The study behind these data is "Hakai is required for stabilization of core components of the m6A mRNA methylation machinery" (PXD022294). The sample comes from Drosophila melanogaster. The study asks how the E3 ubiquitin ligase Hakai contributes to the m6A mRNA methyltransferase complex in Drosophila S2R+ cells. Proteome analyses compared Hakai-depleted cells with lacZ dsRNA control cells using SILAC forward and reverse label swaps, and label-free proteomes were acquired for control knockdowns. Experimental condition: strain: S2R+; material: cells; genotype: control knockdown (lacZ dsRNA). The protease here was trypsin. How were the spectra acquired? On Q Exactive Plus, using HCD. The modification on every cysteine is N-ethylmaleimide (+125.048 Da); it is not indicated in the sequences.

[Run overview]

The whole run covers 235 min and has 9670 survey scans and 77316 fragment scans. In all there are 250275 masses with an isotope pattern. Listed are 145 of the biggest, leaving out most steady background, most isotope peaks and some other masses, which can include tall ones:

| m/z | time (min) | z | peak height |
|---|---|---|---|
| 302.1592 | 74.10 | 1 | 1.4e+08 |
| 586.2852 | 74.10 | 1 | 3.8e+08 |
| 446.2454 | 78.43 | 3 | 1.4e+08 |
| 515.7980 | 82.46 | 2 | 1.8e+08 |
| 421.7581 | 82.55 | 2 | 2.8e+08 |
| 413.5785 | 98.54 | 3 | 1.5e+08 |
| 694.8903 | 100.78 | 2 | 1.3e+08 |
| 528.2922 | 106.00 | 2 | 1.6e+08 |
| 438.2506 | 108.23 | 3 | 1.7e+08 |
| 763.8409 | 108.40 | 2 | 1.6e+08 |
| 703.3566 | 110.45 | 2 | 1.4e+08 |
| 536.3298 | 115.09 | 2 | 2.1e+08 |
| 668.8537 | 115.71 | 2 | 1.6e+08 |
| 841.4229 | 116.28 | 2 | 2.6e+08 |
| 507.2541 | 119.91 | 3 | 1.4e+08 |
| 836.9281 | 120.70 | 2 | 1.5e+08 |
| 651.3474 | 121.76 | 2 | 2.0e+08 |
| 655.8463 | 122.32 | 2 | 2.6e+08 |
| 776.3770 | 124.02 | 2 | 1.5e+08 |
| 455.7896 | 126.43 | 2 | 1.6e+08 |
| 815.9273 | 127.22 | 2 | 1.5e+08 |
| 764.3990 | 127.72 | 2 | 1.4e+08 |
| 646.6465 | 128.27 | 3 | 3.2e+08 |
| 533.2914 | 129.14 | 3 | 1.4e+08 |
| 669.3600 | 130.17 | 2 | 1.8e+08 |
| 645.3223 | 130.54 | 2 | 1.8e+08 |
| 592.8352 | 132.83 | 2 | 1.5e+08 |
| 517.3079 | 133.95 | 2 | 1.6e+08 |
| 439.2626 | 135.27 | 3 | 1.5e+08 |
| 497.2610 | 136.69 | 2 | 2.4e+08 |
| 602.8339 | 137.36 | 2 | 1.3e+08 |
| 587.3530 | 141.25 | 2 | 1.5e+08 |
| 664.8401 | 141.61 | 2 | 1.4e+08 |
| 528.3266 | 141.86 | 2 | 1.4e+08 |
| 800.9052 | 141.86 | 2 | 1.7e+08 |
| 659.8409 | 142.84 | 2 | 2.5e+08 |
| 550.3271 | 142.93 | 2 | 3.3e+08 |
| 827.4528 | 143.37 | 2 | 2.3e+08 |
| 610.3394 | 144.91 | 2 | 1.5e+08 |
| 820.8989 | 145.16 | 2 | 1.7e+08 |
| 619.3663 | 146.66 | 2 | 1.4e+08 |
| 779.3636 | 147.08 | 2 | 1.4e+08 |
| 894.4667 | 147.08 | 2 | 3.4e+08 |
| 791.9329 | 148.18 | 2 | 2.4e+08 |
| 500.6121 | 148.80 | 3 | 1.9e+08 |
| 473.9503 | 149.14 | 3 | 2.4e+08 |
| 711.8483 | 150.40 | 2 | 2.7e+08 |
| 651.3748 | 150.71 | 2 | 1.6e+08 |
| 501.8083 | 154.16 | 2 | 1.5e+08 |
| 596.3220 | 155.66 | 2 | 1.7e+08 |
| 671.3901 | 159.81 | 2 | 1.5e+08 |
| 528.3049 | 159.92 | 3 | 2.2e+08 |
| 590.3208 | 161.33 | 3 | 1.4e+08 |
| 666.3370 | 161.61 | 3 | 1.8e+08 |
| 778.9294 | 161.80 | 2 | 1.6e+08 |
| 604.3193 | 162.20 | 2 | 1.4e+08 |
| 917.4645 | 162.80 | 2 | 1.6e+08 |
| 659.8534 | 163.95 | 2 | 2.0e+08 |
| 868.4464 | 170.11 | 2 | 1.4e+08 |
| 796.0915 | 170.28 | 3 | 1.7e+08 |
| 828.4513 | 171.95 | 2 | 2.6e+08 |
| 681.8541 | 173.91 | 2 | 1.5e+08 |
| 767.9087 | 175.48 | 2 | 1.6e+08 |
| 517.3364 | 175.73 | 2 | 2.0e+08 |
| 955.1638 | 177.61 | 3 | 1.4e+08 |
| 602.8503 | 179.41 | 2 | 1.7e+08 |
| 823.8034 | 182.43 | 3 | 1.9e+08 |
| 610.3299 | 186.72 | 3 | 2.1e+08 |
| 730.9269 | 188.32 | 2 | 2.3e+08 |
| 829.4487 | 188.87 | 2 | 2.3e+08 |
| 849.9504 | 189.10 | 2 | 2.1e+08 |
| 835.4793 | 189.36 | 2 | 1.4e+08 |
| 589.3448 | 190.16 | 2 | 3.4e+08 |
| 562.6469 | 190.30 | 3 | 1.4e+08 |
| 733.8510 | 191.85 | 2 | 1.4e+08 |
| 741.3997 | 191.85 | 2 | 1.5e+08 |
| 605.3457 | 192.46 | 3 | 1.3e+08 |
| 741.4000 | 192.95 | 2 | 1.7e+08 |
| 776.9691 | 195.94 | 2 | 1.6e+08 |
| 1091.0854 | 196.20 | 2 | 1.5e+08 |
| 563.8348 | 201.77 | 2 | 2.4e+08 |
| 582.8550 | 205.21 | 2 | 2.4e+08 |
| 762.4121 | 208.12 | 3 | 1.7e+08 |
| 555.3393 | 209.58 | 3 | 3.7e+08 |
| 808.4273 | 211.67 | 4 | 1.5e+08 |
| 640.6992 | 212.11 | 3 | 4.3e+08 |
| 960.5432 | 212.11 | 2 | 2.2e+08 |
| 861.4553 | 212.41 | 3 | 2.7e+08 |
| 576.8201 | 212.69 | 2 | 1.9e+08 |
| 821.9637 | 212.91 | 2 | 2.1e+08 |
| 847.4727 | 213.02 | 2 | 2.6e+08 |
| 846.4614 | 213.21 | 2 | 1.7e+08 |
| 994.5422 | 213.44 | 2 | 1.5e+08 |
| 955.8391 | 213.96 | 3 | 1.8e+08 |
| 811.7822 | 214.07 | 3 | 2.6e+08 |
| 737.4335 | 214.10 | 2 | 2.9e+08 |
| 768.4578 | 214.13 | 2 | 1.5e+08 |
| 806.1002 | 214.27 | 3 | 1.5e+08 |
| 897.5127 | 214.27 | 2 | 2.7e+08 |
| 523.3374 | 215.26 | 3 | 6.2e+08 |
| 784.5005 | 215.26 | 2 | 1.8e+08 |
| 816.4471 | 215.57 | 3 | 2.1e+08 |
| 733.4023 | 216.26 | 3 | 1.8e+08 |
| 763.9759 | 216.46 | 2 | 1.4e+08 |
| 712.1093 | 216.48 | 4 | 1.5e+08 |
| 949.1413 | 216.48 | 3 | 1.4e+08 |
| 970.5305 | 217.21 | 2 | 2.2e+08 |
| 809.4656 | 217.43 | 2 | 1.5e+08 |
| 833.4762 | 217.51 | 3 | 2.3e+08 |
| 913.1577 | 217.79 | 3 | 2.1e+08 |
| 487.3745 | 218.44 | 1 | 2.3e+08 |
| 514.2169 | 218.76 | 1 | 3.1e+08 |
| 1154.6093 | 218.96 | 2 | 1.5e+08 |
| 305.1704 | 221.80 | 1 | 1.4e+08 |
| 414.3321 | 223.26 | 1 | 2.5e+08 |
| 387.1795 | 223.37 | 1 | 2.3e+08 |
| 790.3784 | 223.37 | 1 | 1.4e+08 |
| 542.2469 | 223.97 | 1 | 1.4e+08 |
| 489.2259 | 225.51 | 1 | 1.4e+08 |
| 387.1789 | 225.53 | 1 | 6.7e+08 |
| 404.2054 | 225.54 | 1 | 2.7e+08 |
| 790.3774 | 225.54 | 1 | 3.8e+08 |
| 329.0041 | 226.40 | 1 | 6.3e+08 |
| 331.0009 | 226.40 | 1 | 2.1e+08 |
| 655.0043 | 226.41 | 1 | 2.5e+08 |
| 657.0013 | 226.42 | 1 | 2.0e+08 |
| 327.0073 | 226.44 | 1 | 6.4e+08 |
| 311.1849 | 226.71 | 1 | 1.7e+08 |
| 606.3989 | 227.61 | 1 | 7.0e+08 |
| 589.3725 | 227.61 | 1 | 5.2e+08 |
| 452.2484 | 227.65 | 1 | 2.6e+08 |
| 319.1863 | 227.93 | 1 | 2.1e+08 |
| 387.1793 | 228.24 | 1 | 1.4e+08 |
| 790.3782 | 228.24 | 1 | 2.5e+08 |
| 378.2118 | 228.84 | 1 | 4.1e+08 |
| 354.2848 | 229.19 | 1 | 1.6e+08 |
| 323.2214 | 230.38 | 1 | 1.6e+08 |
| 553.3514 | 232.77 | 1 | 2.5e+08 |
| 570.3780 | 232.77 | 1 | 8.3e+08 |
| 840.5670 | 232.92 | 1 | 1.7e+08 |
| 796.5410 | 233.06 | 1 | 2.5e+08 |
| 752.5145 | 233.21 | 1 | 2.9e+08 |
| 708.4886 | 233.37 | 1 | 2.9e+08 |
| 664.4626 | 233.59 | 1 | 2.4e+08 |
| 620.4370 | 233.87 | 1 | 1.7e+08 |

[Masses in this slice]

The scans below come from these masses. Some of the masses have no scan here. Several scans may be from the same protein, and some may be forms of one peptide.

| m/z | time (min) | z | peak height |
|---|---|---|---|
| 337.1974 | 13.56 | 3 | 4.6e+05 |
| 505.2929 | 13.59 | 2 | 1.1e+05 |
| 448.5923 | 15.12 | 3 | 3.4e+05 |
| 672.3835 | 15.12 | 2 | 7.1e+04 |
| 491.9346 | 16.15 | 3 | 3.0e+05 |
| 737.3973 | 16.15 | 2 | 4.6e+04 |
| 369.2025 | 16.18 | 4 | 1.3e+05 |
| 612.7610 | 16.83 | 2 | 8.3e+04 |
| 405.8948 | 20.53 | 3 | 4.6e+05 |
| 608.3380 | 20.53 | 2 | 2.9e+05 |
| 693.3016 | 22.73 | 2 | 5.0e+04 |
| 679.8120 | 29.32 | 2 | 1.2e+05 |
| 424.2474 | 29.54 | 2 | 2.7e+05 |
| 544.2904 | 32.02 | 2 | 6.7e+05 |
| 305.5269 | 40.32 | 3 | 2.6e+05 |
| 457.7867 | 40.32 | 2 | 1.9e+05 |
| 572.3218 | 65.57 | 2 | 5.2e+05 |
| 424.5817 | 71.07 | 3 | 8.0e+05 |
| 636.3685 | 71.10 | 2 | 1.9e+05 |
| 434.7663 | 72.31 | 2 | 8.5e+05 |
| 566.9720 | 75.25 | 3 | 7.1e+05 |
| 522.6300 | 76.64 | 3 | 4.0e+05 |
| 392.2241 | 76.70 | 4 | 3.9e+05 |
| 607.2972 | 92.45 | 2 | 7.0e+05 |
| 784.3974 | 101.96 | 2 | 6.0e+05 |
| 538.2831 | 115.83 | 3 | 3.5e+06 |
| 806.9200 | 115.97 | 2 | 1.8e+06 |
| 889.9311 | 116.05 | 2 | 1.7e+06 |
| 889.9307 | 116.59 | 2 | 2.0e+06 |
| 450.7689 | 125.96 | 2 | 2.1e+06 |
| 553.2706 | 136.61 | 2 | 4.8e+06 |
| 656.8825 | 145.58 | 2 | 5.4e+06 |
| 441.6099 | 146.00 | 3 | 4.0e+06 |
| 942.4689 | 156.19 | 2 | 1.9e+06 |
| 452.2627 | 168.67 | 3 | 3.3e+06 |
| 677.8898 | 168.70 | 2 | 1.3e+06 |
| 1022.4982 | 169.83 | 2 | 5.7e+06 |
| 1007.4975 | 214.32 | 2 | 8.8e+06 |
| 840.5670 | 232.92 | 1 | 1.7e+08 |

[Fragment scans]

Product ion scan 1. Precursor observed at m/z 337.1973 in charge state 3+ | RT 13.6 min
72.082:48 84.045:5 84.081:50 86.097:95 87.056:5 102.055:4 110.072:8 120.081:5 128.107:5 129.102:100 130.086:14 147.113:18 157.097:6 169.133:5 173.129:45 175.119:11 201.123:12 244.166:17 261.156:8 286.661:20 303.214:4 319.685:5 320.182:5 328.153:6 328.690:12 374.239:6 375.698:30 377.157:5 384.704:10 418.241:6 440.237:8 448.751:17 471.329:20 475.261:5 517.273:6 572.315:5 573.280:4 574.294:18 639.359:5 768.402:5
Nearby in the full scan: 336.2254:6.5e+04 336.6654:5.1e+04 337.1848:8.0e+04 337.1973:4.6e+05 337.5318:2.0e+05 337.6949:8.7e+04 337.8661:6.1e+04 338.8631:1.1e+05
Ion assignments: 147.113 (y_1 +K), 261.156 (y_2 +N), 374.239 (y_3 +I), 639.359 (y_6 +GAH), 320.182 (y_6²⁺), 768.402 (y_7 +E), 384.704 (y_7²⁺), 448.751 (y_8²⁺ +K), 129.102 (y_1-H2O), 130.086 (y_1-NH3), 375.698 (y_7-H2O²⁺), 440.237 (y_8-NH3²⁺), 84.045 (imm. E-H2O), 84.081 (imm. K-NH3), 86.097 (imm. L/I), 87.056 (imm. N), 102.055 (imm. E), 110.072 (imm. H)
Best match: LKEGAHINK (99%)
Protein: Kinesin-like protein Klp98A (Klp98A, Q9VB25)

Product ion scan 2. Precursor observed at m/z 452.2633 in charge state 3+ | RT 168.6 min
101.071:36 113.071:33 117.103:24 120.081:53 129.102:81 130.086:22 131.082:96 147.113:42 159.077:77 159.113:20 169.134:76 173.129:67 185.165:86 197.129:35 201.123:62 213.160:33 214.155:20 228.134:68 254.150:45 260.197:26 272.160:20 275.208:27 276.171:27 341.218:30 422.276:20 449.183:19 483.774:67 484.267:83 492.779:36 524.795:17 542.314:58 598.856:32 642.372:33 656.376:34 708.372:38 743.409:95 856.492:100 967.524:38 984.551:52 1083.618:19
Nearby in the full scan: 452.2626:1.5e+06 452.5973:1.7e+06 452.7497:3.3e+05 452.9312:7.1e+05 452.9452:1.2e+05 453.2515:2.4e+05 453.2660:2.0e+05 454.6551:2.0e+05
Ion assignments: 147.113 (y_1 +K), 275.208 (y_2 +K), 422.276 (y_3 +F), 656.376 (y_5 +SF), 743.409 (y_6 +S), 856.492 (y_7 +L), 984.551 (y_8 +Q), 492.779 (y_8²⁺), 1083.618 (y_9 +V), 542.314 (y_9²⁺), 598.856 (y_10²⁺ +L), 642.372 (y_11²⁺ +S), 159.077 (b_2 +AS), 272.160 (b_3 +L), 129.102 (y_1-H2O), 130.086 (y_1-NH3), 967.524 (y_8-NH3), 483.774 (y_8-H2O²⁺), 484.267 (y_8-NH3²⁺), 254.150 (b_3-H2O), 131.082 (a_2), 173.129 (int. SL-CO), 185.165 (int. LV-CO), 201.123 (int. SL), 213.160 (int. LV), 228.134 (int. VQ), 276.171 (int. FK), 341.218 (int. LVQ), 101.071 (imm. Q), 120.081 (imm. F)
Best match: ASLVQLSSFFKK (99%)
Protein: Kinesin-like protein Klp98A (Klp98A, Q9VB25)

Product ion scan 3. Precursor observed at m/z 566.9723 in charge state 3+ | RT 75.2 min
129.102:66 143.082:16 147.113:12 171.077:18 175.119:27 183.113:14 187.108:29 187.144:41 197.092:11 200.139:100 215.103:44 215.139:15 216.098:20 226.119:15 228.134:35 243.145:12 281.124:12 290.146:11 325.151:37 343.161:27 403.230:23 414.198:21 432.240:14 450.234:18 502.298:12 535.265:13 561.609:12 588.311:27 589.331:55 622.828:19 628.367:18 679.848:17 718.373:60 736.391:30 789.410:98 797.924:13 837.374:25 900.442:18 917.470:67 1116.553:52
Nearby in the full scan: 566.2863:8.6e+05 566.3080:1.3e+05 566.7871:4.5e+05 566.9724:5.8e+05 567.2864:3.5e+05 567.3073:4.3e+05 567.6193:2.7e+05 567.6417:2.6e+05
Ion assignments: 147.113 (y_1 +K), 1116.553 (y_10), 622.828 (y_11²⁺ +K), 679.848 (y_12²⁺ +N), 736.391 (y_13²⁺ +I), 228.134 (b_2 +NI), 129.102 (y_1-H2O), 900.442 (y_8-H2O), 200.139 (a_2), 325.151 (int. VNE-H2O), 343.161 (int. VNE)
Best match: NIINKPTVNEDTNVK (90%)
Protein: Kinesin-like protein Klp98A (Klp98A, Q9VB25)

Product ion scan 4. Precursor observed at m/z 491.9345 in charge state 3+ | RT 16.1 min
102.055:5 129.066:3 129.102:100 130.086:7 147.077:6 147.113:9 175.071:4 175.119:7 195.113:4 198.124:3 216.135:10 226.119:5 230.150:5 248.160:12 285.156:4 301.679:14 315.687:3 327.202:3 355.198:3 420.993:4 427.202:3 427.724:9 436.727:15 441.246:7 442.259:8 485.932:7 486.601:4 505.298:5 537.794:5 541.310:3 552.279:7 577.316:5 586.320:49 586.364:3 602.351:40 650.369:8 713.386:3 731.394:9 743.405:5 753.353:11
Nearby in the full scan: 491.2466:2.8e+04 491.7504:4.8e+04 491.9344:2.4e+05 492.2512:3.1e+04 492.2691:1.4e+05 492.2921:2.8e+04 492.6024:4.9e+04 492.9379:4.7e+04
Ion assignments: 147.113 (y_1 +K), 248.160 (y_2 +T), 505.298 (y_5 +SAV), 602.351 (y_6 +P), 301.679 (y_6²⁺), 731.394 (y_7 +E), 537.794 (y_11²⁺), 586.320 (y_12²⁺ +P), 650.369 (y_13²⁺ +K), 175.071 (b_2 +SS), 743.405 (b_8), 436.727 (b_9²⁺ +E), 129.102 (y_1-H2O), 130.086 (y_1-NH3), 230.150 (y_2-H2O), 713.386 (y_7-H2O), 577.316 (y_12-H2O²⁺), 285.156 (b_3-H2O), 427.724 (b_9-H2O²⁺), 147.077 (a_2), 485.932 (precursor-H2O³⁺), 129.066 (int. GA), 198.124 (int. SK-H2O), 216.135 (int. SK), 226.119 (int. PGA), 355.198 (int. KEP), 441.246 (int. PGASK), 102.055 (imm. E)
Best match: SSKPGASKEPSAVTK (99%)
Protein: Very-long-chain (3R)-3-hydroxyacyl-CoA dehydratase (Hacd1, Q9VKD2)

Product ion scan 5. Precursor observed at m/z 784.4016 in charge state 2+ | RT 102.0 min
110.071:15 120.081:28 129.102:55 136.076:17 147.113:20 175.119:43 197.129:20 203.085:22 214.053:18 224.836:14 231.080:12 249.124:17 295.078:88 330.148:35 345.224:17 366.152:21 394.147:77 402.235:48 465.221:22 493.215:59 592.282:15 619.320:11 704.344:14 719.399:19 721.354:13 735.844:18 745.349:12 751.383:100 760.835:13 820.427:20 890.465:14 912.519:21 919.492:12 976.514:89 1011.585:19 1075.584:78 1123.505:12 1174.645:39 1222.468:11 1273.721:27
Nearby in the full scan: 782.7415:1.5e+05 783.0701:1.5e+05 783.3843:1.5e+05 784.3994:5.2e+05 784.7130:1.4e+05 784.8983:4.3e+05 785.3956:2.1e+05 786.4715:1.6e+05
Ion assignments: 147.113 (y_1 +K), 402.235 (y_4 +PTG), 721.354 (y_7 +M[Oxidation]AT), 820.427 (y_8 +V), 919.492 (y_9 +V), 976.514 (y_10 +G), 1075.584 (y_11 +V), 1174.645 (y_12 +V), 1273.721 (y_13 +V), 295.078 (b_2 +MM[Dioxidation]), 394.147 (b_3 +V), 493.215 (b_4 +V), 592.282 (b_5 +V), 129.102 (y_1-H2O), 912.519 (y_10-CH4SO), 1011.585 (y_11-CH4SO), 366.152 (a_3), 465.221 (a_4)
Best match: MM[Dioxidation]VVVGVVM[Oxidation]ATPTGK (50%); alternatively M[Dioxidation]MVVVGVVM[Oxidation]ATPTGK (40%)
Too few site-determining ions to place the modification firmly.
Protein: Very-long-chain (3R)-3-hydroxyacyl-CoA dehydratase (Hacd1, Q9VKD2)

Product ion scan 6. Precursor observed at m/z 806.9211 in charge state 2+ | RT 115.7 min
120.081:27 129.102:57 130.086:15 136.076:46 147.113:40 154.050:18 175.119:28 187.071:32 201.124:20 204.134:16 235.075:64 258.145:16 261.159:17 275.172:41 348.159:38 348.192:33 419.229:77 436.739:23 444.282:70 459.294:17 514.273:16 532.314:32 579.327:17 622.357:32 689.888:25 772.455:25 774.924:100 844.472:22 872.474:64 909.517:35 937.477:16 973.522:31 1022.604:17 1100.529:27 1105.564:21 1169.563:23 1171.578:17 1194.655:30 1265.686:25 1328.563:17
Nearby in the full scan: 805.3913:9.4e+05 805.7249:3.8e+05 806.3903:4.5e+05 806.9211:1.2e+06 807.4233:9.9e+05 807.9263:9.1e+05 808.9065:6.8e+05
Ion assignments: 147.113 (y_1 +K), 444.282 (y_4 +PSL), 772.455 (y_7 +SLQ), 909.517 (y_8 +H), 1022.604 (y_9 +I), 1194.655 (y_11 +GD), 1265.686 (y_12 +A), 689.888 (y_13²⁺ +L), 235.075 (b_2 +SM[Oxidation]), 348.159 (b_3 +L), 1169.563 (b_11), 129.102 (y_1-H2O), 130.086 (y_1-NH3), 1105.564 (b_11-CH4SO), 774.924 (precursor-CH4SO²⁺)
Best match: SM[Oxidation]LAGDIHSLQPSLK (99%)
Protein: Kinesin-like protein Klp98A (Klp98A, Q9VB25)

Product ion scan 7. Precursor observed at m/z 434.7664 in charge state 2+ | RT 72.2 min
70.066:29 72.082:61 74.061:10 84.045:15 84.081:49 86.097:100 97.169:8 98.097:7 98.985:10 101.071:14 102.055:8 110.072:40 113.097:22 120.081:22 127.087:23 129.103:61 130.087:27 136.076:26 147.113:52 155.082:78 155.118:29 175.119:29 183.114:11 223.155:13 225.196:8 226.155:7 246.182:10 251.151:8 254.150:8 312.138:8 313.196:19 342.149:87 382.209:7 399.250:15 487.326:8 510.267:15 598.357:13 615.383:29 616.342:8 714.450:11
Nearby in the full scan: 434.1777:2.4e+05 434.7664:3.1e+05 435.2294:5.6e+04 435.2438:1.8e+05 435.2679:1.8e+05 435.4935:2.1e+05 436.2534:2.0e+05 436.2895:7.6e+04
Ion assignments: none made
Best match: none found

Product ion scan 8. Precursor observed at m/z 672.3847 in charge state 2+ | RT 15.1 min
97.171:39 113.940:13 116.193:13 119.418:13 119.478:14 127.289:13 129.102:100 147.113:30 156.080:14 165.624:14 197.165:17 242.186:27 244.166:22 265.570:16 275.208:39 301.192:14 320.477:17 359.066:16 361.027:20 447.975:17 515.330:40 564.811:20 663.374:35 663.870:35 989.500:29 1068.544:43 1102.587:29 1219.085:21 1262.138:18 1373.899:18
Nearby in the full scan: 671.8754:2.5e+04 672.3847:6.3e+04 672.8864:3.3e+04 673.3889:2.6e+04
Ion assignments: 147.113 (y_1 +K), 275.208 (y_2 +K), 989.500 (y_11), 1102.587 (y_12 +L), 242.186 (b_2 +KI), 129.102 (y_1-H2O), 663.374 (precursor-H2O²⁺), 663.870 (precursor-NH3²⁺)
Best match: KILGGGSSGSPQKK (90%)
Protein: Very-long-chain (3R)-3-hydroxyacyl-CoA dehydratase (Hacd1, Q9VKD2)

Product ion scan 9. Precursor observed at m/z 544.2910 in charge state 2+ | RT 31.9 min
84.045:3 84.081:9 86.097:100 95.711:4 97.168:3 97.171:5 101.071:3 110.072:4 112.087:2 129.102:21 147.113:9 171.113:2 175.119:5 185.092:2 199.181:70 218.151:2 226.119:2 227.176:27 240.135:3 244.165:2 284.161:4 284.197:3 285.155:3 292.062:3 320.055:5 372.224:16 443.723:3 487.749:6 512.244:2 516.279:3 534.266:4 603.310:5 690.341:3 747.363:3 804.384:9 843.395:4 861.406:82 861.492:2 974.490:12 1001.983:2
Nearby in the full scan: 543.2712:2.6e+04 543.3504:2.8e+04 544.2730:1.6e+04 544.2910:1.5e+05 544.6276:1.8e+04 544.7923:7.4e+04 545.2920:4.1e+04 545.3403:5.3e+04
Ion assignments: 147.113 (y_1 +K), 372.224 (y_3 +PQ), 516.279 (y_5 +GS), 603.310 (y_6 +S), 690.341 (y_7 +S), 747.363 (y_8 +G), 804.384 (y_9 +G), 861.406 (y_10 +G), 974.490 (y_11 +L), 487.749 (y_11²⁺), 227.176 (b_2 +IL), 284.197 (b_3 +G), 129.102 (y_1-H2O), 843.395 (y_10-H2O), 199.181 (a_2), 171.113 (int. LG), 185.092 (int. SP), 226.119 (int. PQ), 285.155 (int. LGGG), 84.045 (imm. Q-NH3), 84.081 (imm. K-NH3), 86.097 (imm. L/I), 101.071 (imm. Q)
Best match: ILGGGSSGSPQK (99%)
Protein: Very-long-chain (3R)-3-hydroxyacyl-CoA dehydratase (Hacd1, Q9VKD2)

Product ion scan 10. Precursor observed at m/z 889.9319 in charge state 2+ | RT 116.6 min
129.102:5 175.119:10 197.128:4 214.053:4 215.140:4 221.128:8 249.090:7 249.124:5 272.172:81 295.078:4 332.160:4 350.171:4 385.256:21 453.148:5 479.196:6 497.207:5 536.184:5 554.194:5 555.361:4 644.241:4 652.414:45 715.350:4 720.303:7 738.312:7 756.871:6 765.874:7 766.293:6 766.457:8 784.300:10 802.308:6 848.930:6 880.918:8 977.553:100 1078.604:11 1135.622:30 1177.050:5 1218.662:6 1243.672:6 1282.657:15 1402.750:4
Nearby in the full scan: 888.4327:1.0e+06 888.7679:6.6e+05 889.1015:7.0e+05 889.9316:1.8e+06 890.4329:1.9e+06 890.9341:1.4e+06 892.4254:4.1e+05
Ion assignments: 175.119 (y_1 +R), 272.172 (y_2 +P), 385.256 (y_3 +I), 555.361 (y_5 +GL), 652.414 (y_6 +P), 766.457 (y_7 +N), 977.553 (y_9 +PN), 1078.604 (y_10 +T), 1135.622 (y_11 +G), 1282.657 (y_12 +M[Oxidation]), 715.350 (y_13²⁺ +M[Oxidation]), 765.874 (y_14²⁺ +T), 249.124 (b_2 +TF), 350.171 (b_3 +T), 497.207 (b_4 +M[Oxidation]), 644.241 (b_5 +M[Oxidation]), 802.308 (b_7 +GT), 1218.662 (y_12-CH4SO), 756.871 (y_14-H2O²⁺), 332.160 (b_3-H2O), 479.196 (b_4-H2O), 738.312 (b_7-CH4SO), 784.300 (b_7-H2O), 221.128 (a_2), 249.090 (int. TM[Oxidation]), 295.078 (int. M[Oxidation]M[Oxidation]), 453.148 (int. TM[Oxidation]M[Oxidation]G)
Best match: TFTM[Oxidation]M[Oxidation]GTPNNPGLIPR (99%)
Protein: Kinesin-like protein Klp98A (Klp98A, Q9VB25)

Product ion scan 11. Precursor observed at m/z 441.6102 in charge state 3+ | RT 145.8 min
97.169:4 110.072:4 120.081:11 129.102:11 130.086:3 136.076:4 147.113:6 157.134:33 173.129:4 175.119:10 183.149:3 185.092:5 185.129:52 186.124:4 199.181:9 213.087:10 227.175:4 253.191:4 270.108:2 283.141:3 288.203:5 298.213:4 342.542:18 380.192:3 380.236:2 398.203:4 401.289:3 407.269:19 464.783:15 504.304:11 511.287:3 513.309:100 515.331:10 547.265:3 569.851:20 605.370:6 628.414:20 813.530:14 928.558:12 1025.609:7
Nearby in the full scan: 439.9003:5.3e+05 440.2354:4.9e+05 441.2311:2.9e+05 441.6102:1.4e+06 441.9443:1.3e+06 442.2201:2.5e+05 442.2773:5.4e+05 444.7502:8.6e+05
Ion assignments: 175.119 (y_1 +R), 288.203 (y_2 +L), 401.289 (y_3 +I), 515.331 (y_4 +N), 628.414 (y_5 +L), 813.530 (y_7 +GK), 407.269 (y_7²⁺), 928.558 (y_8 +D), 464.783 (y_8²⁺), 1025.609 (y_9 +P), 513.309 (y_9²⁺), 342.542 (y_9³⁺), 569.851 (y_10²⁺ +L), 380.236 (y_10³⁺), 605.370 (y_11²⁺ +A), 185.129 (b_2 +IA), 298.213 (b_3 +L), 504.304 (y_9-H2O²⁺), 157.134 (a_2), 185.092 (int. PD-CO), 186.124 (int. GK), 199.181 (int. IL-CO), 213.087 (int. PD), 227.175 (int. IL), 270.108 (int. PDG), 398.203 (int. PDGK), 511.287 (int. PDGKL)
Best match: IALPDGKLNILR (99%)
Protein: Kinesin-like protein Klp98A (Klp98A, Q9VB25)

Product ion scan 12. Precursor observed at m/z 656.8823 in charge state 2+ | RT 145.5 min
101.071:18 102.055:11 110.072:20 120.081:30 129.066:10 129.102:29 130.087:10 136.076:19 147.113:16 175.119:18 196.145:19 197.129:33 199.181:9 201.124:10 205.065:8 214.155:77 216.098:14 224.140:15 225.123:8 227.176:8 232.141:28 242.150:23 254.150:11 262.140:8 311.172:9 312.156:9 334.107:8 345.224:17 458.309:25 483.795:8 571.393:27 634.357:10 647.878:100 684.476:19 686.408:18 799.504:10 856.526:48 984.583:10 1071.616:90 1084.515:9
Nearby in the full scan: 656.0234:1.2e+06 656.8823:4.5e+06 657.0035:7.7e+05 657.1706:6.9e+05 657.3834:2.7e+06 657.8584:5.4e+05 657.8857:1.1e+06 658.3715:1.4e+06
Ion assignments: 175.119 (y_1 +R), 232.141 (y_2 +G), 345.224 (y_3 +L), 458.309 (y_4 +L), 571.393 (y_5 +I), 684.476 (y_6 +I), 799.504 (y_7 +D), 856.526 (y_8 +G), 984.583 (y_9 +Q), 1071.616 (y_10 +S), 242.150 (b_2 +QI), 483.795 (y_9-H2O²⁺), 224.140 (b_2-H2O), 225.123 (b_2-NH3), 311.172 (b_3-H2O), 312.156 (b_3-NH3), 101.071 (a_1), 214.155 (a_2), 647.878 (precursor-H2O²⁺), 199.181 (int. II-CO), 201.124 (int. IS), 216.098 (int. SQ), 227.176 (int. II)
Best match: QISQGDIILLGR (99%)
Protein: Kinesin-like protein Klp98A (Klp98A, Q9VB25)

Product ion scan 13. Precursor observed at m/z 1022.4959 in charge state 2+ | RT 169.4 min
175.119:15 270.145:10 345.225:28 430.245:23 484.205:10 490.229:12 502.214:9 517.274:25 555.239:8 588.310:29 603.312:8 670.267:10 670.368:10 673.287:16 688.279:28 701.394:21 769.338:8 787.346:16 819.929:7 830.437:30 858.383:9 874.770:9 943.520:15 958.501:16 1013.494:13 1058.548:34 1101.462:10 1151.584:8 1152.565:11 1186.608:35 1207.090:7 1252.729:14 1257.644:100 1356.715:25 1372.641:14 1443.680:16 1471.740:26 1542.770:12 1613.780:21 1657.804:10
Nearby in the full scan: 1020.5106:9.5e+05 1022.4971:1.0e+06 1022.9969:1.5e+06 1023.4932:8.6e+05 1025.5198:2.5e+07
Ion assignments: 175.119 (y_1 +R), 345.225 (y_3 +GI), 517.274 (y_5 +GD), 588.310 (y_6 +A), 701.394 (y_7 +L), 830.437 (y_8 +E), 943.520 (y_9 +I), 1058.548 (y_10 +D), 1186.608 (y_11 +Q), 1257.644 (y_12 +A), 1356.715 (y_13 +V), 1471.740 (y_14 +D), 1542.770 (y_15 +A), 1657.804 (y_16 +D), 502.214 (b_5), 688.279 (b_7 +AD), 787.346 (b_8 +V), 858.383 (b_9 +A), 1101.462 (b_11 +QD), 484.205 (b_5-H2O), 555.239 (b_6-H2O), 670.267 (b_7-H2O), 769.338 (b_8-H2O), 1013.494 (precursor-H2O²⁺)
Best match: IGSEDADVAQDIELAGDGIR (99%)
Protein: Kinesin-like protein Klp98A (Klp98A, Q9VB25)

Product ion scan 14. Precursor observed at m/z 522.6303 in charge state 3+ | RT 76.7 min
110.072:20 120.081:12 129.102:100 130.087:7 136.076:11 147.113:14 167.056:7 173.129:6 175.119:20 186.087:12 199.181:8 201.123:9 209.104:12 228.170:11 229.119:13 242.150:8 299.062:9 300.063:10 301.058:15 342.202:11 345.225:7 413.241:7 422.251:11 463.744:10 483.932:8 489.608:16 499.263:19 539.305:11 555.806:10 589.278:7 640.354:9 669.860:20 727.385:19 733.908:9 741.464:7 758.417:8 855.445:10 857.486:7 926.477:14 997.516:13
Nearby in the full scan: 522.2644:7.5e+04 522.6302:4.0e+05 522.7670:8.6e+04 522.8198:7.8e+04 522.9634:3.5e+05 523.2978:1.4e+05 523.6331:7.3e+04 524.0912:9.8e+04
Ion assignments: 175.119 (y_1 +R), 345.225 (y_3 +GL), 539.305 (y_5 +GH), 640.354 (y_6 +T), 727.385 (y_7 +S), 855.445 (y_8 +Q), 926.477 (y_9 +A), 463.744 (y_9²⁺), 997.516 (y_10 +A), 499.263 (y_10²⁺), 555.806 (y_11²⁺ +L), 669.860 (y_13²⁺ +DL), 733.908 (y_14²⁺ +K), 489.608 (y_14³⁺), 228.170 (b_2 +VK), 342.202 (int. DLL), 413.241 (int. DLLA), 110.072 (imm. H)
Best match: VKDLLAAQSTGHGLR (99%)
Protein: Kinesin-like protein Klp98A (Klp98A, Q9VB25)

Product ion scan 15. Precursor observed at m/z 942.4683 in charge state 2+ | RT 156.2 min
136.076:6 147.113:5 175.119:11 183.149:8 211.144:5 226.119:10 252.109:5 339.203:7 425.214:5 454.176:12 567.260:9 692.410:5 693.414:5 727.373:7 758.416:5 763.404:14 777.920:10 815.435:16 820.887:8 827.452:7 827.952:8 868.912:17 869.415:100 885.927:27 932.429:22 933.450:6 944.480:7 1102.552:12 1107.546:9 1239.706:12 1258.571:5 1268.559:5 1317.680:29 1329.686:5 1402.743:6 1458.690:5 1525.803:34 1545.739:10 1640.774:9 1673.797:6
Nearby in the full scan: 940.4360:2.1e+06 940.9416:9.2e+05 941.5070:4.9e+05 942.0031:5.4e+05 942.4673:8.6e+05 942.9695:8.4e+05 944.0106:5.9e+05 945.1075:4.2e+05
Ion assignments: 175.119 (y_1 +R), 758.416 (y_8), 815.435 (y_9 +G), 944.480 (y_10 +E), 1107.546 (y_11 +Y), 1317.680 (y_13 +PI), 1545.739 (y_14 +C), 1673.797 (y_15 +Q), 885.927 (y_16²⁺ +P), 211.144 (b_2 +IP), 339.203 (b_3 +Q), 567.260 (b_4 +C), 183.149 (a_2), 454.176 (int. PQC), 136.076 (imm. Y)
Best match: IPQCPIYEGPGGTGLTR (99%)
Protein: Kinesin-like protein Klp98A (Klp98A, Q9VB25)

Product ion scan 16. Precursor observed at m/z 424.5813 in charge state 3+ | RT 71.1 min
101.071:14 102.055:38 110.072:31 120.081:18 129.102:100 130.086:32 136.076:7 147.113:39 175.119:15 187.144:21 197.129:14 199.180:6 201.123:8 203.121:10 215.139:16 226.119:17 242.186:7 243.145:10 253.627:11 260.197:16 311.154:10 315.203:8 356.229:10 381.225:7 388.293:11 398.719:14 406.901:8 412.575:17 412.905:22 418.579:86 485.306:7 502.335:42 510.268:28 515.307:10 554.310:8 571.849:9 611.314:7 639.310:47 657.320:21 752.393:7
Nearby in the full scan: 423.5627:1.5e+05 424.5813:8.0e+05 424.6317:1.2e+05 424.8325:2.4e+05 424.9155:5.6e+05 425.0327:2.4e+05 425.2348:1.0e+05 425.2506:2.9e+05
Ion assignments: 147.113 (y_1 +K), 260.197 (y_2 +L), 388.293 (y_3 +K), 502.335 (y_4 +N), 515.307 (y_8²⁺), 571.849 (y_9²⁺ +L), 657.320 (b_5), 129.102 (y_1-H2O), 130.086 (y_1-NH3), 242.186 (y_2-H2O), 485.306 (y_4-NH3), 381.225 (b_3-H2O), 510.268 (b_4-H2O), 639.310 (b_5-H2O), 752.393 (b_6-H2O), 554.310 (b_9-H2O²⁺), 102.055 (a_1), 215.139 (a_2), 418.579 (precursor-H2O³⁺), 243.145 (int. NK), 356.229 (int. INK)
Best match: ELREEINKLK (99%)
Protein: Kinesin-like protein Klp98A (Klp98A, Q9VB25)

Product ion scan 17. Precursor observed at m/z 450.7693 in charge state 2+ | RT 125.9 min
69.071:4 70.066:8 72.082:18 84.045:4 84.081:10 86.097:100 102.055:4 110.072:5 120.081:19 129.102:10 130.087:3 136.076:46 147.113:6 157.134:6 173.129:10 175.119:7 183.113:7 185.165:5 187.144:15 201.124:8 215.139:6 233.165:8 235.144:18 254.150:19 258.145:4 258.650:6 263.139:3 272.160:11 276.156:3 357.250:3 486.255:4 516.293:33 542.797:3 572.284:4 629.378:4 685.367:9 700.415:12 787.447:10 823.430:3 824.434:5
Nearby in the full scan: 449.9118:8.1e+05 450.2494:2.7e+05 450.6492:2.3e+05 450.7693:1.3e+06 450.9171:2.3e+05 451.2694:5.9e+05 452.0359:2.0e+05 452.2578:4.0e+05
Ion assignments: 175.119 (y_1 +R), 516.293 (y_4 +PFP), 258.650 (y_4²⁺), 700.415 (y_6 +AL), 787.447 (y_7 +S), 201.124 (b_2 +IS), 272.160 (b_3 +A), 183.113 (b_2-H2O), 254.150 (b_3-H2O), 173.129 (a_2), 70.066 (imm. P), 86.097 (imm. L/I), 120.081 (imm. F)
Best match: ISALPFPR (99%)
Protein: Kinesin-like protein Klp98A (Klp98A, Q9VB25)

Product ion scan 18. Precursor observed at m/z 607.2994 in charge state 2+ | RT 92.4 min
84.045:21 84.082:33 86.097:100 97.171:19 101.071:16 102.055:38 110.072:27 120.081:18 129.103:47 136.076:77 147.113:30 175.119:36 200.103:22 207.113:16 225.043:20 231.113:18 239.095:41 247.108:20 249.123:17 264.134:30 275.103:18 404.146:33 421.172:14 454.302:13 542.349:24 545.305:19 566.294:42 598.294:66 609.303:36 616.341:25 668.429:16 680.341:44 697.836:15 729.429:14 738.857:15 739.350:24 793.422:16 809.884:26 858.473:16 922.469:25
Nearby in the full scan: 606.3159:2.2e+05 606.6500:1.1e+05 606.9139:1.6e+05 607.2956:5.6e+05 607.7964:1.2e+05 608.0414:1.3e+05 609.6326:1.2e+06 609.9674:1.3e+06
Ion assignments: 175.119 (y_1 +R), 609.303 (y_5), 680.341 (y_6 +A), 793.422 (y_7 +L), 922.469 (y_8 +E), 421.172 (b_3 +QYE), 545.305 (y_5-CH4SO), 616.341 (y_6-CH4SO), 729.429 (y_7-CH4SO), 858.473 (y_8-CH4SO), 275.103 (b_2-NH3), 404.146 (b_3-NH3), 101.071 (a_1), 264.134 (a_2), 598.294 (precursor-H2O²⁺), 84.045 (imm. E-H2O), 86.097 (imm. L/I), 102.055 (imm. E), 136.076 (imm. Y)
Best match: QYELASSIM[Oxidation]R (99%)
Protein: Kinesin-like protein Klp98A (Klp98A, Q9VB25)

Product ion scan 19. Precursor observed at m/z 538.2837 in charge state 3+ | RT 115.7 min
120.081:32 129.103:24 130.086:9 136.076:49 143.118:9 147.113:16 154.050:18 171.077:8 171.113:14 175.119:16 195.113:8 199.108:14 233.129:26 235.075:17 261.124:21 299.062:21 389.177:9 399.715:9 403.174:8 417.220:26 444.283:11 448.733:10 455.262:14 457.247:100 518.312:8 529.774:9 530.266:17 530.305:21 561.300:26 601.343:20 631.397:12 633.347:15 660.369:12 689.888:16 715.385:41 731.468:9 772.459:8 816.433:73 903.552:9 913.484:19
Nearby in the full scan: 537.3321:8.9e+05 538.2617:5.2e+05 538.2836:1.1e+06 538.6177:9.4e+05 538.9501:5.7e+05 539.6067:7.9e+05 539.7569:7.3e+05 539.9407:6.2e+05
The same neutral mass as scan 6, in a different charge state and at about the same time. Shared peaks include that scan's b_2, y_1, y_4, y_7 and y_13²⁺.
Ion assignments: 147.113 (y_1 +K), 444.283 (y_4 +PSL), 772.459 (y_7 +SLQ), 455.262 (y_8²⁺ +H), 633.347 (y_12²⁺), 689.888 (y_13²⁺ +L), 235.075 (b_2 +SM[Oxidation]), 129.103 (y_1-H2O), 130.086 (y_1-NH3), 171.077 (b_2-CH4SO)
Best match: SM[Oxidation]LAGDIHSLQPSLK (90%)
Protein: Kinesin-like protein Klp98A (Klp98A, Q9VB25)

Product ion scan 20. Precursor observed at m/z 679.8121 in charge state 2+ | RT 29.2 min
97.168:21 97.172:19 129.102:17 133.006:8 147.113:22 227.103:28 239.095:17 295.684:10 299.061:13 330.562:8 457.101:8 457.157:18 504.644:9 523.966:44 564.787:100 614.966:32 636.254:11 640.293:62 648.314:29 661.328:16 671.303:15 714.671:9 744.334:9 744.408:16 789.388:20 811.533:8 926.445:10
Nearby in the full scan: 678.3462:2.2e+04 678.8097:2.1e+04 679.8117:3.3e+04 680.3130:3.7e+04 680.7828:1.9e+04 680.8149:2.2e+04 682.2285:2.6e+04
Ion assignments: 147.113 (y_1 +K), 661.328 (y_5), 789.388 (y_6 +Q), 564.787 (y_9²⁺ +PEL), 457.157 (b_4), 129.102 (y_1-H2O), 671.303 (precursor-NH3²⁺)
Best match: DDPELQDENRK (90%)
Protein: Kinesin-like protein Klp98A (Klp98A, Q9VB25)

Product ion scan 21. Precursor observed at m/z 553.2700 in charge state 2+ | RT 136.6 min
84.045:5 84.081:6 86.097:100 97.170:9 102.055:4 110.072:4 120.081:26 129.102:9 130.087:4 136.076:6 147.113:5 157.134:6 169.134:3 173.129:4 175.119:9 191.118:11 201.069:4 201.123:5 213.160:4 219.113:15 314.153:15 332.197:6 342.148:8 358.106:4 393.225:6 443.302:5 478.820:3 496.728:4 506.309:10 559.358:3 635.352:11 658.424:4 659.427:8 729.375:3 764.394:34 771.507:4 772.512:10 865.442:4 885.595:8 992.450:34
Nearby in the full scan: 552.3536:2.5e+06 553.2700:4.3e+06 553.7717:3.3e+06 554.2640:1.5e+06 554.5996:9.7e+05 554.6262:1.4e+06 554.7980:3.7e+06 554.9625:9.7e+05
Ion assignments: 175.119 (y_1 +R), 393.225 (y_3 +FA), 506.309 (y_4 +L), 635.352 (y_5 +E), 764.394 (y_6 +E), 992.450 (y_7 +C), 496.728 (y_7²⁺), 342.148 (b_2 +IC), 314.153 (a_2), 358.106 (int. CE), 84.045 (imm. E-H2O), 86.097 (imm. L/I), 102.055 (imm. E), 120.081 (imm. F)
Best match: ICEELFAR (99%)
Protein: Kinesin-like protein Klp98A (Klp98A, Q9VB25)
Probable co-eluting peptide: FALLVNLGKK (2+, m/z 551.85): 147.113 (y_1), 219.113 (b_2), 332.197 (b_3), 559.358 (y_5), 658.424 (y_6), 771.507 (y_7)

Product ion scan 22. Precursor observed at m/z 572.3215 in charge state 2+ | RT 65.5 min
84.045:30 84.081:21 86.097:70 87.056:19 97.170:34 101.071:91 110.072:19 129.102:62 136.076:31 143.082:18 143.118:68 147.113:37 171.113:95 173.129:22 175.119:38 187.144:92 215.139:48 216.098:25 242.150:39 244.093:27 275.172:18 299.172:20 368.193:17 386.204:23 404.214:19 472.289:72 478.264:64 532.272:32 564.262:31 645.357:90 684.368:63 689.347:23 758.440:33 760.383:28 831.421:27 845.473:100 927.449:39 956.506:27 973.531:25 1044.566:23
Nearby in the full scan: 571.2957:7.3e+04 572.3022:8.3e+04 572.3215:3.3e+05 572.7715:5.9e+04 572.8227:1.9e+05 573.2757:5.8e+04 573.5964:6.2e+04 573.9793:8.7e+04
Ion assignments: 147.113 (y_1 +K), 275.172 (y_2 +Q), 404.214 (y_3 +E), 532.272 (y_4 +Q), 645.357 (y_5 +L), 758.440 (y_6 +I), 845.473 (y_7 +S), 973.531 (y_8 +Q), 1044.566 (y_9 +A), 171.113 (b_2 +VA), 299.172 (b_3 +Q), 386.204 (b_4 +S), 129.102 (y_1-H2O), 956.506 (y_8-NH3), 478.264 (y_8-H2O²⁺), 368.193 (b_4-H2O), 143.118 (a_2), 216.098 (int. QS), 242.150 (int. LQ), 84.045 (imm. E-H2O), 84.081 (imm. K-NH3), 86.097 (imm. L/I), 101.071 (imm. Q)
Best match: VAQSILQEQK (99%)
Protein: Kinesin-like protein Klp98A (Klp98A, Q9VB25)

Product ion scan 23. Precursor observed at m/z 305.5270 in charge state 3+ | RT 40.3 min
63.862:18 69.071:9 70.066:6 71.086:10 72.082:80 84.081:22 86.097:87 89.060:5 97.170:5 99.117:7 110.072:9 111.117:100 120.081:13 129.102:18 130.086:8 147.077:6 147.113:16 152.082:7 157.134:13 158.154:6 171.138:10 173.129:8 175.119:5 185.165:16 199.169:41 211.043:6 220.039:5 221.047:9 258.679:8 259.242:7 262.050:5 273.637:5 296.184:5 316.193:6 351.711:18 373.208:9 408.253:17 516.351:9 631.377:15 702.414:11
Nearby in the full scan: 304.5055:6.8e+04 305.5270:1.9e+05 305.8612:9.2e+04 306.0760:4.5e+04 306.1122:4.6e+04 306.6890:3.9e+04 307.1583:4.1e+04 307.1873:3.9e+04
Ion assignments: 147.113 (y_1 +K), 516.351 (y_4 +LQK), 258.679 (y_4²⁺), 631.377 (y_5 +D), 316.193 (y_5²⁺), 702.414 (y_6 +A), 351.711 (y_6²⁺), 408.253 (y_7²⁺ +L), 129.102 (y_1-H2O), 130.086 (y_1-NH3), 185.165 (a_2), 72.082 (imm. V), 84.081 (imm. K-NH3), 86.097 (imm. L/I)
Best match: VLADLQKK (99%)
Protein: Kinesin-like protein Klp98A (Klp98A, Q9VB25)

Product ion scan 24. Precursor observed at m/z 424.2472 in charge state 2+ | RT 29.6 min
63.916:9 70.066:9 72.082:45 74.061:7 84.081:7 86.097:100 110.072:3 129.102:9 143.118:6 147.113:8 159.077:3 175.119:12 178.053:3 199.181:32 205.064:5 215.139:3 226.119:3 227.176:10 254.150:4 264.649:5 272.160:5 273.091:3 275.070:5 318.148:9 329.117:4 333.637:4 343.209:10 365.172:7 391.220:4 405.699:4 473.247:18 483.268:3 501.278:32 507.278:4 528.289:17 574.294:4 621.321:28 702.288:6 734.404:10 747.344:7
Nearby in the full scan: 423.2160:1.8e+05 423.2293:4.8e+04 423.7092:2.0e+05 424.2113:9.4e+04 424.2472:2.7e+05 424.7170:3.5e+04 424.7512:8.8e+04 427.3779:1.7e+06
Ion assignments: 147.113 (y_1 +K), 507.278 (y_5), 621.321 (y_6 +N), 734.404 (y_7 +L), 227.176 (b_2 +IL), 129.102 (y_1-H2O), 199.181 (a_2), 159.077 (int. AS), 74.061 (imm. T), 84.081 (imm. K-NH3), 86.097 (imm. L/I)
Best match: ILNASTTK (99%)
Protein: Kinesin-like protein Klp98A (Klp98A, Q9VB25)

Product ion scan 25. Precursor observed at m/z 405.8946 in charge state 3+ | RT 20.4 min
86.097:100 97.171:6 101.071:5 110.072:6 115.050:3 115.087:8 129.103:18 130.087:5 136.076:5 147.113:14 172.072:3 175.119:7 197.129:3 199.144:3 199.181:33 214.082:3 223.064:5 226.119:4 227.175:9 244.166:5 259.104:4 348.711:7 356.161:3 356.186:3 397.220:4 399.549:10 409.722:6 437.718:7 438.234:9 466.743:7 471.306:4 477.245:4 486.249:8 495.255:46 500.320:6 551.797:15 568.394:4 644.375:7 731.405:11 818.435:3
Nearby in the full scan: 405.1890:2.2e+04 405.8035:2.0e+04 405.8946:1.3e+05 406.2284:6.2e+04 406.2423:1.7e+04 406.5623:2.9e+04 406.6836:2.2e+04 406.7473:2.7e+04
Compared with scan 9, this peptide measures about 128.09 Da heavier. Recurring here: scan 9's b_2 and y_1. Shifted by that mass, divided by the ion's charge: scan 9's y_3 to 500.320 (y_4 here), y_5 to 644.375 (y_6 here), y_6 to 731.405 (y_7 here), y_7 to 818.435 (y_8 here), y_11²⁺ to 551.797 (y_12²⁺ here).
Ion assignments: 147.113 (y_1 +K), 500.320 (y_4 +PQK), 644.375 (y_6 +GS), 731.405 (y_7 +S), 818.435 (y_8 +S), 409.722 (y_8²⁺), 438.234 (y_9²⁺ +G), 466.743 (y_10²⁺ +G), 495.255 (y_11²⁺ +G), 551.797 (y_12²⁺ +L), 227.175 (b_2 +IL), 129.103 (y_1-H2O), 130.087 (y_1-NH3), 486.249 (y_11-H2O²⁺), 199.181 (a_2), 115.050 (int. GG), 172.072 (int. GGG), 226.119 (int. PQ), 259.104 (int. GGGS), 86.097 (imm. L/I), 101.071 (imm. Q)
Best match: ILGGGSSGSPQKK (99%)
Protein: Very-long-chain (3R)-3-hydroxyacyl-CoA dehydratase (Hacd1, Q9VKD2)

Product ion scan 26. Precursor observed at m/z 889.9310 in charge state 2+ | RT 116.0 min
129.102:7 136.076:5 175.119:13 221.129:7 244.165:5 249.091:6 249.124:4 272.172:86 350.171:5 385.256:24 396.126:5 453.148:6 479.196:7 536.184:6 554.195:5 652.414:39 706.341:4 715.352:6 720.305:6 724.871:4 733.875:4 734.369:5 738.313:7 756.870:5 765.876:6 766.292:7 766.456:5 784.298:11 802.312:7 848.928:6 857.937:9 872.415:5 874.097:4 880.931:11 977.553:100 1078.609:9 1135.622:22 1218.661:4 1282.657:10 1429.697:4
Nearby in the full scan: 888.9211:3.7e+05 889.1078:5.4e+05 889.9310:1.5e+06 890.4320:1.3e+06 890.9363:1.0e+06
The same precursor as scan 10. The peaks in common include that scan's y_6, y_7, y_9, y_10, y_11, y_12, y_13²⁺ and y_14²⁺.
Ion assignments: 175.119 (y_1 +R), 272.172 (y_2 +P), 385.256 (y_3 +I), 652.414 (y_6 +PGL), 766.456 (y_7 +N), 977.553 (y_9 +PN), 1078.609 (y_10 +T), 1135.622 (y_11 +G), 1282.657 (y_12 +M[Oxidation]), 1429.697 (y_13 +M[Oxidation]), 715.352 (y_13²⁺), 765.876 (y_14²⁺ +T), 249.124 (b_2 +TF), 350.171 (b_3 +T), 802.312 (b_7), 1218.661 (y_12-CH4SO), 706.341 (y_13-H2O²⁺), 733.875 (y_14-CH4SO²⁺), 756.870 (y_14-H2O²⁺), 479.196 (b_4-H2O), 738.313 (b_7-CH4SO), 784.298 (b_7-H2O), 221.129 (a_2), 857.937 (precursor-CH4SO²⁺), 880.931 (precursor-H2O²⁺), 249.091 (int. TM[Oxidation]), 396.126 (int. TM[Oxidation]M[Oxidation]), 453.148 (int. TM[Oxidation]M[Oxidation]G)
Best match: TFTM[Oxidation]M[Oxidation]GTPNNPGLIPR (99%)
Protein: Kinesin-like protein Klp98A (Klp98A, Q9VB25)

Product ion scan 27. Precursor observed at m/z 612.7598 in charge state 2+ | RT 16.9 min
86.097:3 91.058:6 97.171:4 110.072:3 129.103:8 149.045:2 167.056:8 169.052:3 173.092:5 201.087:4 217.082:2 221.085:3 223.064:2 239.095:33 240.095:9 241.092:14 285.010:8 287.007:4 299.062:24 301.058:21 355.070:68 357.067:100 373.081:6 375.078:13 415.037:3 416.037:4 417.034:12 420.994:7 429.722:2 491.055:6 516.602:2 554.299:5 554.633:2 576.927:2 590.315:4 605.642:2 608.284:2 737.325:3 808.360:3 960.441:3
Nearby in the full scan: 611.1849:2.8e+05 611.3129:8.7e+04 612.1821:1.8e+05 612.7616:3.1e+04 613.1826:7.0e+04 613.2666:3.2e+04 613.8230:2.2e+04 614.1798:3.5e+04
Ion assignments: 608.284 (y_5), 737.325 (y_6 +E), 808.360 (y_7 +A), 201.087 (b_2 +AE), 960.441 (y_9-CH4SO), 173.092 (a_2)
Best match: AESEAESQAM[Oxidation]R (55%)
Protein: Kinesin-like protein Klp98A (Klp98A, Q9VB25), if the peptide is right

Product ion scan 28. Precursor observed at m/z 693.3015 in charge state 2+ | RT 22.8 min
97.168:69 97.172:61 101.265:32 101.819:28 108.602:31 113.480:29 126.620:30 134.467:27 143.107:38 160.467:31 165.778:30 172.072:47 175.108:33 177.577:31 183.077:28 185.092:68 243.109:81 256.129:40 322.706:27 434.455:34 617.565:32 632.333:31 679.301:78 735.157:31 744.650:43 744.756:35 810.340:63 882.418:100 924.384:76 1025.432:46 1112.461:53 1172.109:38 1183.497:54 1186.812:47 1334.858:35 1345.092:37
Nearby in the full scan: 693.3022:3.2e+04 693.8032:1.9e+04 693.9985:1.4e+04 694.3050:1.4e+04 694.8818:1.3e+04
Ion assignments: 679.301 (y_6), 810.340 (y_7 +M), 924.384 (y_8 +N), 1025.432 (y_9 +T), 1112.461 (y_10 +S), 1183.497 (y_11 +A), 185.092 (b_2-H2O), 256.129 (b_3-H2O), 175.108 (a_2)
Best match: TTASTNMNDTSSR (99%)
Protein: Kinesin-like protein Klp98A (Klp98A, Q9VB25)

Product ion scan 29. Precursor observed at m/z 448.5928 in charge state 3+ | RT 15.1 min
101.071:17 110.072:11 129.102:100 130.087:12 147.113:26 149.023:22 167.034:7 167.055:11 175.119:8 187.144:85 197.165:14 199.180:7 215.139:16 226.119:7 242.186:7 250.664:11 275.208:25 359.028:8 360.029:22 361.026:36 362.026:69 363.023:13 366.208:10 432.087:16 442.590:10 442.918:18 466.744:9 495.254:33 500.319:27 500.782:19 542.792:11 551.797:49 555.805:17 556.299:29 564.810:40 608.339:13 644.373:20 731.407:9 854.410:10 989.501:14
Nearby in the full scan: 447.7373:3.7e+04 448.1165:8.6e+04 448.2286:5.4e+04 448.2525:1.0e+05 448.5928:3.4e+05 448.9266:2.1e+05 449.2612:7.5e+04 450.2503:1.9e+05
The same neutral mass as scan 8, at another charge and at about the same time. Shared peaks include that scan's b_2, y_1, y_2 and y_11.
Ion assignments: 147.113 (y_1 +K), 275.208 (y_2 +K), 500.319 (y_4 +PQ), 250.664 (y_4²⁺), 644.373 (y_6 +GS), 731.407 (y_7 +S), 366.208 (y_7²⁺), 466.744 (y_10²⁺ +GGS), 989.501 (y_11 +G), 495.254 (y_11²⁺), 551.797 (y_12²⁺ +L), 608.339 (y_13²⁺ +I), 242.186 (b_2 +KI), 129.102 (y_1-H2O), 130.087 (y_1-NH3), 542.792 (y_12-H2O²⁺), 442.590 (precursor-H2O³⁺), 442.918 (precursor-NH3³⁺), 101.071 (imm. Q)
Best match: KILGGGSSGSPQKK (99%)
Protein: Very-long-chain (3R)-3-hydroxyacyl-CoA dehydratase (Hacd1, Q9VKD2)

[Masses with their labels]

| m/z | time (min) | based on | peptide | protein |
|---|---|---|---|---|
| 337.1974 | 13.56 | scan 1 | LKEGAHINK | Klp98A |
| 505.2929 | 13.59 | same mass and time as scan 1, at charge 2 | LKEGAHINK | Klp98A |
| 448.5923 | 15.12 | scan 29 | KILGGGSSGSPQKK | Hacd1 |
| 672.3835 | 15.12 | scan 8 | KILGGGSSGSPQKK | Hacd1 |
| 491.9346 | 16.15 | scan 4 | SSKPGASKEPSAVTK | Hacd1 |
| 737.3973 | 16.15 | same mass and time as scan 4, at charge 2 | SSKPGASKEPSAVTK | Hacd1 |
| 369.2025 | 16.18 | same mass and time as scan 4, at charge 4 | SSKPGASKEPSAVTK | Hacd1 |
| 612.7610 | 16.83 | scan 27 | AESEAESQAM[Oxidation]R (uncertain) | Klp98A, if the peptide is right |
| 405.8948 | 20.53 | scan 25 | ILGGGSSGSPQKK | Hacd1 |
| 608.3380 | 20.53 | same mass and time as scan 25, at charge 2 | ILGGGSSGSPQKK | Hacd1 |
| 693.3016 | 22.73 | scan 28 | TTASTNMNDTSSR | Klp98A |
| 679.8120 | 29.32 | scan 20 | DDPELQDENRK | Klp98A |
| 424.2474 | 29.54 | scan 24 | ILNASTTK | Klp98A |
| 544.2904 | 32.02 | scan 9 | ILGGGSSGSPQK | Hacd1 |
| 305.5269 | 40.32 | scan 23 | VLADLQKK | Klp98A |
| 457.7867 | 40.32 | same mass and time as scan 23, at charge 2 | VLADLQKK | Klp98A |
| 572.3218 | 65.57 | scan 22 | VAQSILQEQK | Klp98A |
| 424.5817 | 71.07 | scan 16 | ELREEINKLK | Klp98A |
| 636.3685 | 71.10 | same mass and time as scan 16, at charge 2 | ELREEINKLK | Klp98A |
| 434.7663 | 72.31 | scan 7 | unknown | - |
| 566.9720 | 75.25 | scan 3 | NIINKPTVNEDTNVK | Klp98A |
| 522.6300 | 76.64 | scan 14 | VKDLLAAQSTGHGLR | Klp98A |
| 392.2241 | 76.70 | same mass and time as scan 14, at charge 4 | VKDLLAAQSTGHGLR | Klp98A |
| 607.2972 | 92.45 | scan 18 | QYELASSIM[Oxidation]R | Klp98A |
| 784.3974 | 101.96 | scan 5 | MM[Dioxidation]VVVGVVM[Oxidation]ATPTGK (site uncertain) | Hacd1 |
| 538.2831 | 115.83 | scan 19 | SM[Oxidation]LAGDIHSLQPSLK | Klp98A |
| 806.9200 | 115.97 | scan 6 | SM[Oxidation]LAGDIHSLQPSLK | Klp98A |
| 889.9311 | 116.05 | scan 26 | TFTM[Oxidation]M[Oxidation]GTPNNPGLIPR | Klp98A |
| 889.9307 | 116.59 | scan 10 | TFTM[Oxidation]M[Oxidation]GTPNNPGLIPR | Klp98A |
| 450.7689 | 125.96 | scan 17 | ISALPFPR | Klp98A |
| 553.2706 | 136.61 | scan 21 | ICEELFAR | Klp98A |
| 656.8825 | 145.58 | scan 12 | QISQGDIILLGR | Klp98A |
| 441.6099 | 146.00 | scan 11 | IALPDGKLNILR | Klp98A |
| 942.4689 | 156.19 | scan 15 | IPQCPIYEGPGGTGLTR | Klp98A |
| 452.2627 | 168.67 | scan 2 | ASLVQLSSFFKK | Klp98A |
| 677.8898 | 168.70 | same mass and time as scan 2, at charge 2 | ASLVQLSSFFKK | Klp98A |
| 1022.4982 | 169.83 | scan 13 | IGSEDADVAQDIELAGDGIR | Klp98A |
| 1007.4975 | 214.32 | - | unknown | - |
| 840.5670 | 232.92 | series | likely an ethoxylated polymer, one of a series with steps of C2H4O | - |

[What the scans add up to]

- Scans 1, 2, 3, 6, 10, 11, 12, 13, 14, 15, 16, 17, 18, 19, 20, 21, 22, 23, 24, 26 and 28: 19 peptides of Kinesin-like protein Klp98A (Klp98A, Q9VB25). These scans cover residues 107-130, 155-169, 206-218, 265-273, 363-377, 381-413, 430-439, 482-501, 536-547, 617-627, 795-802, 1086-1095, 1155-1166, 1186-1193 and 1226-1254 of its 1265 residues. Scan 27 may belong here too.
- Scans 4, 5, 8, 9, 25 and 29: 5 peptides of Very-long-chain (3R)-3-hydroxyacyl-CoA dehydratase (Hacd1, Q9VKD2). These scans cover residues 9-23, 103-117 and 230-243 of its 245 residues.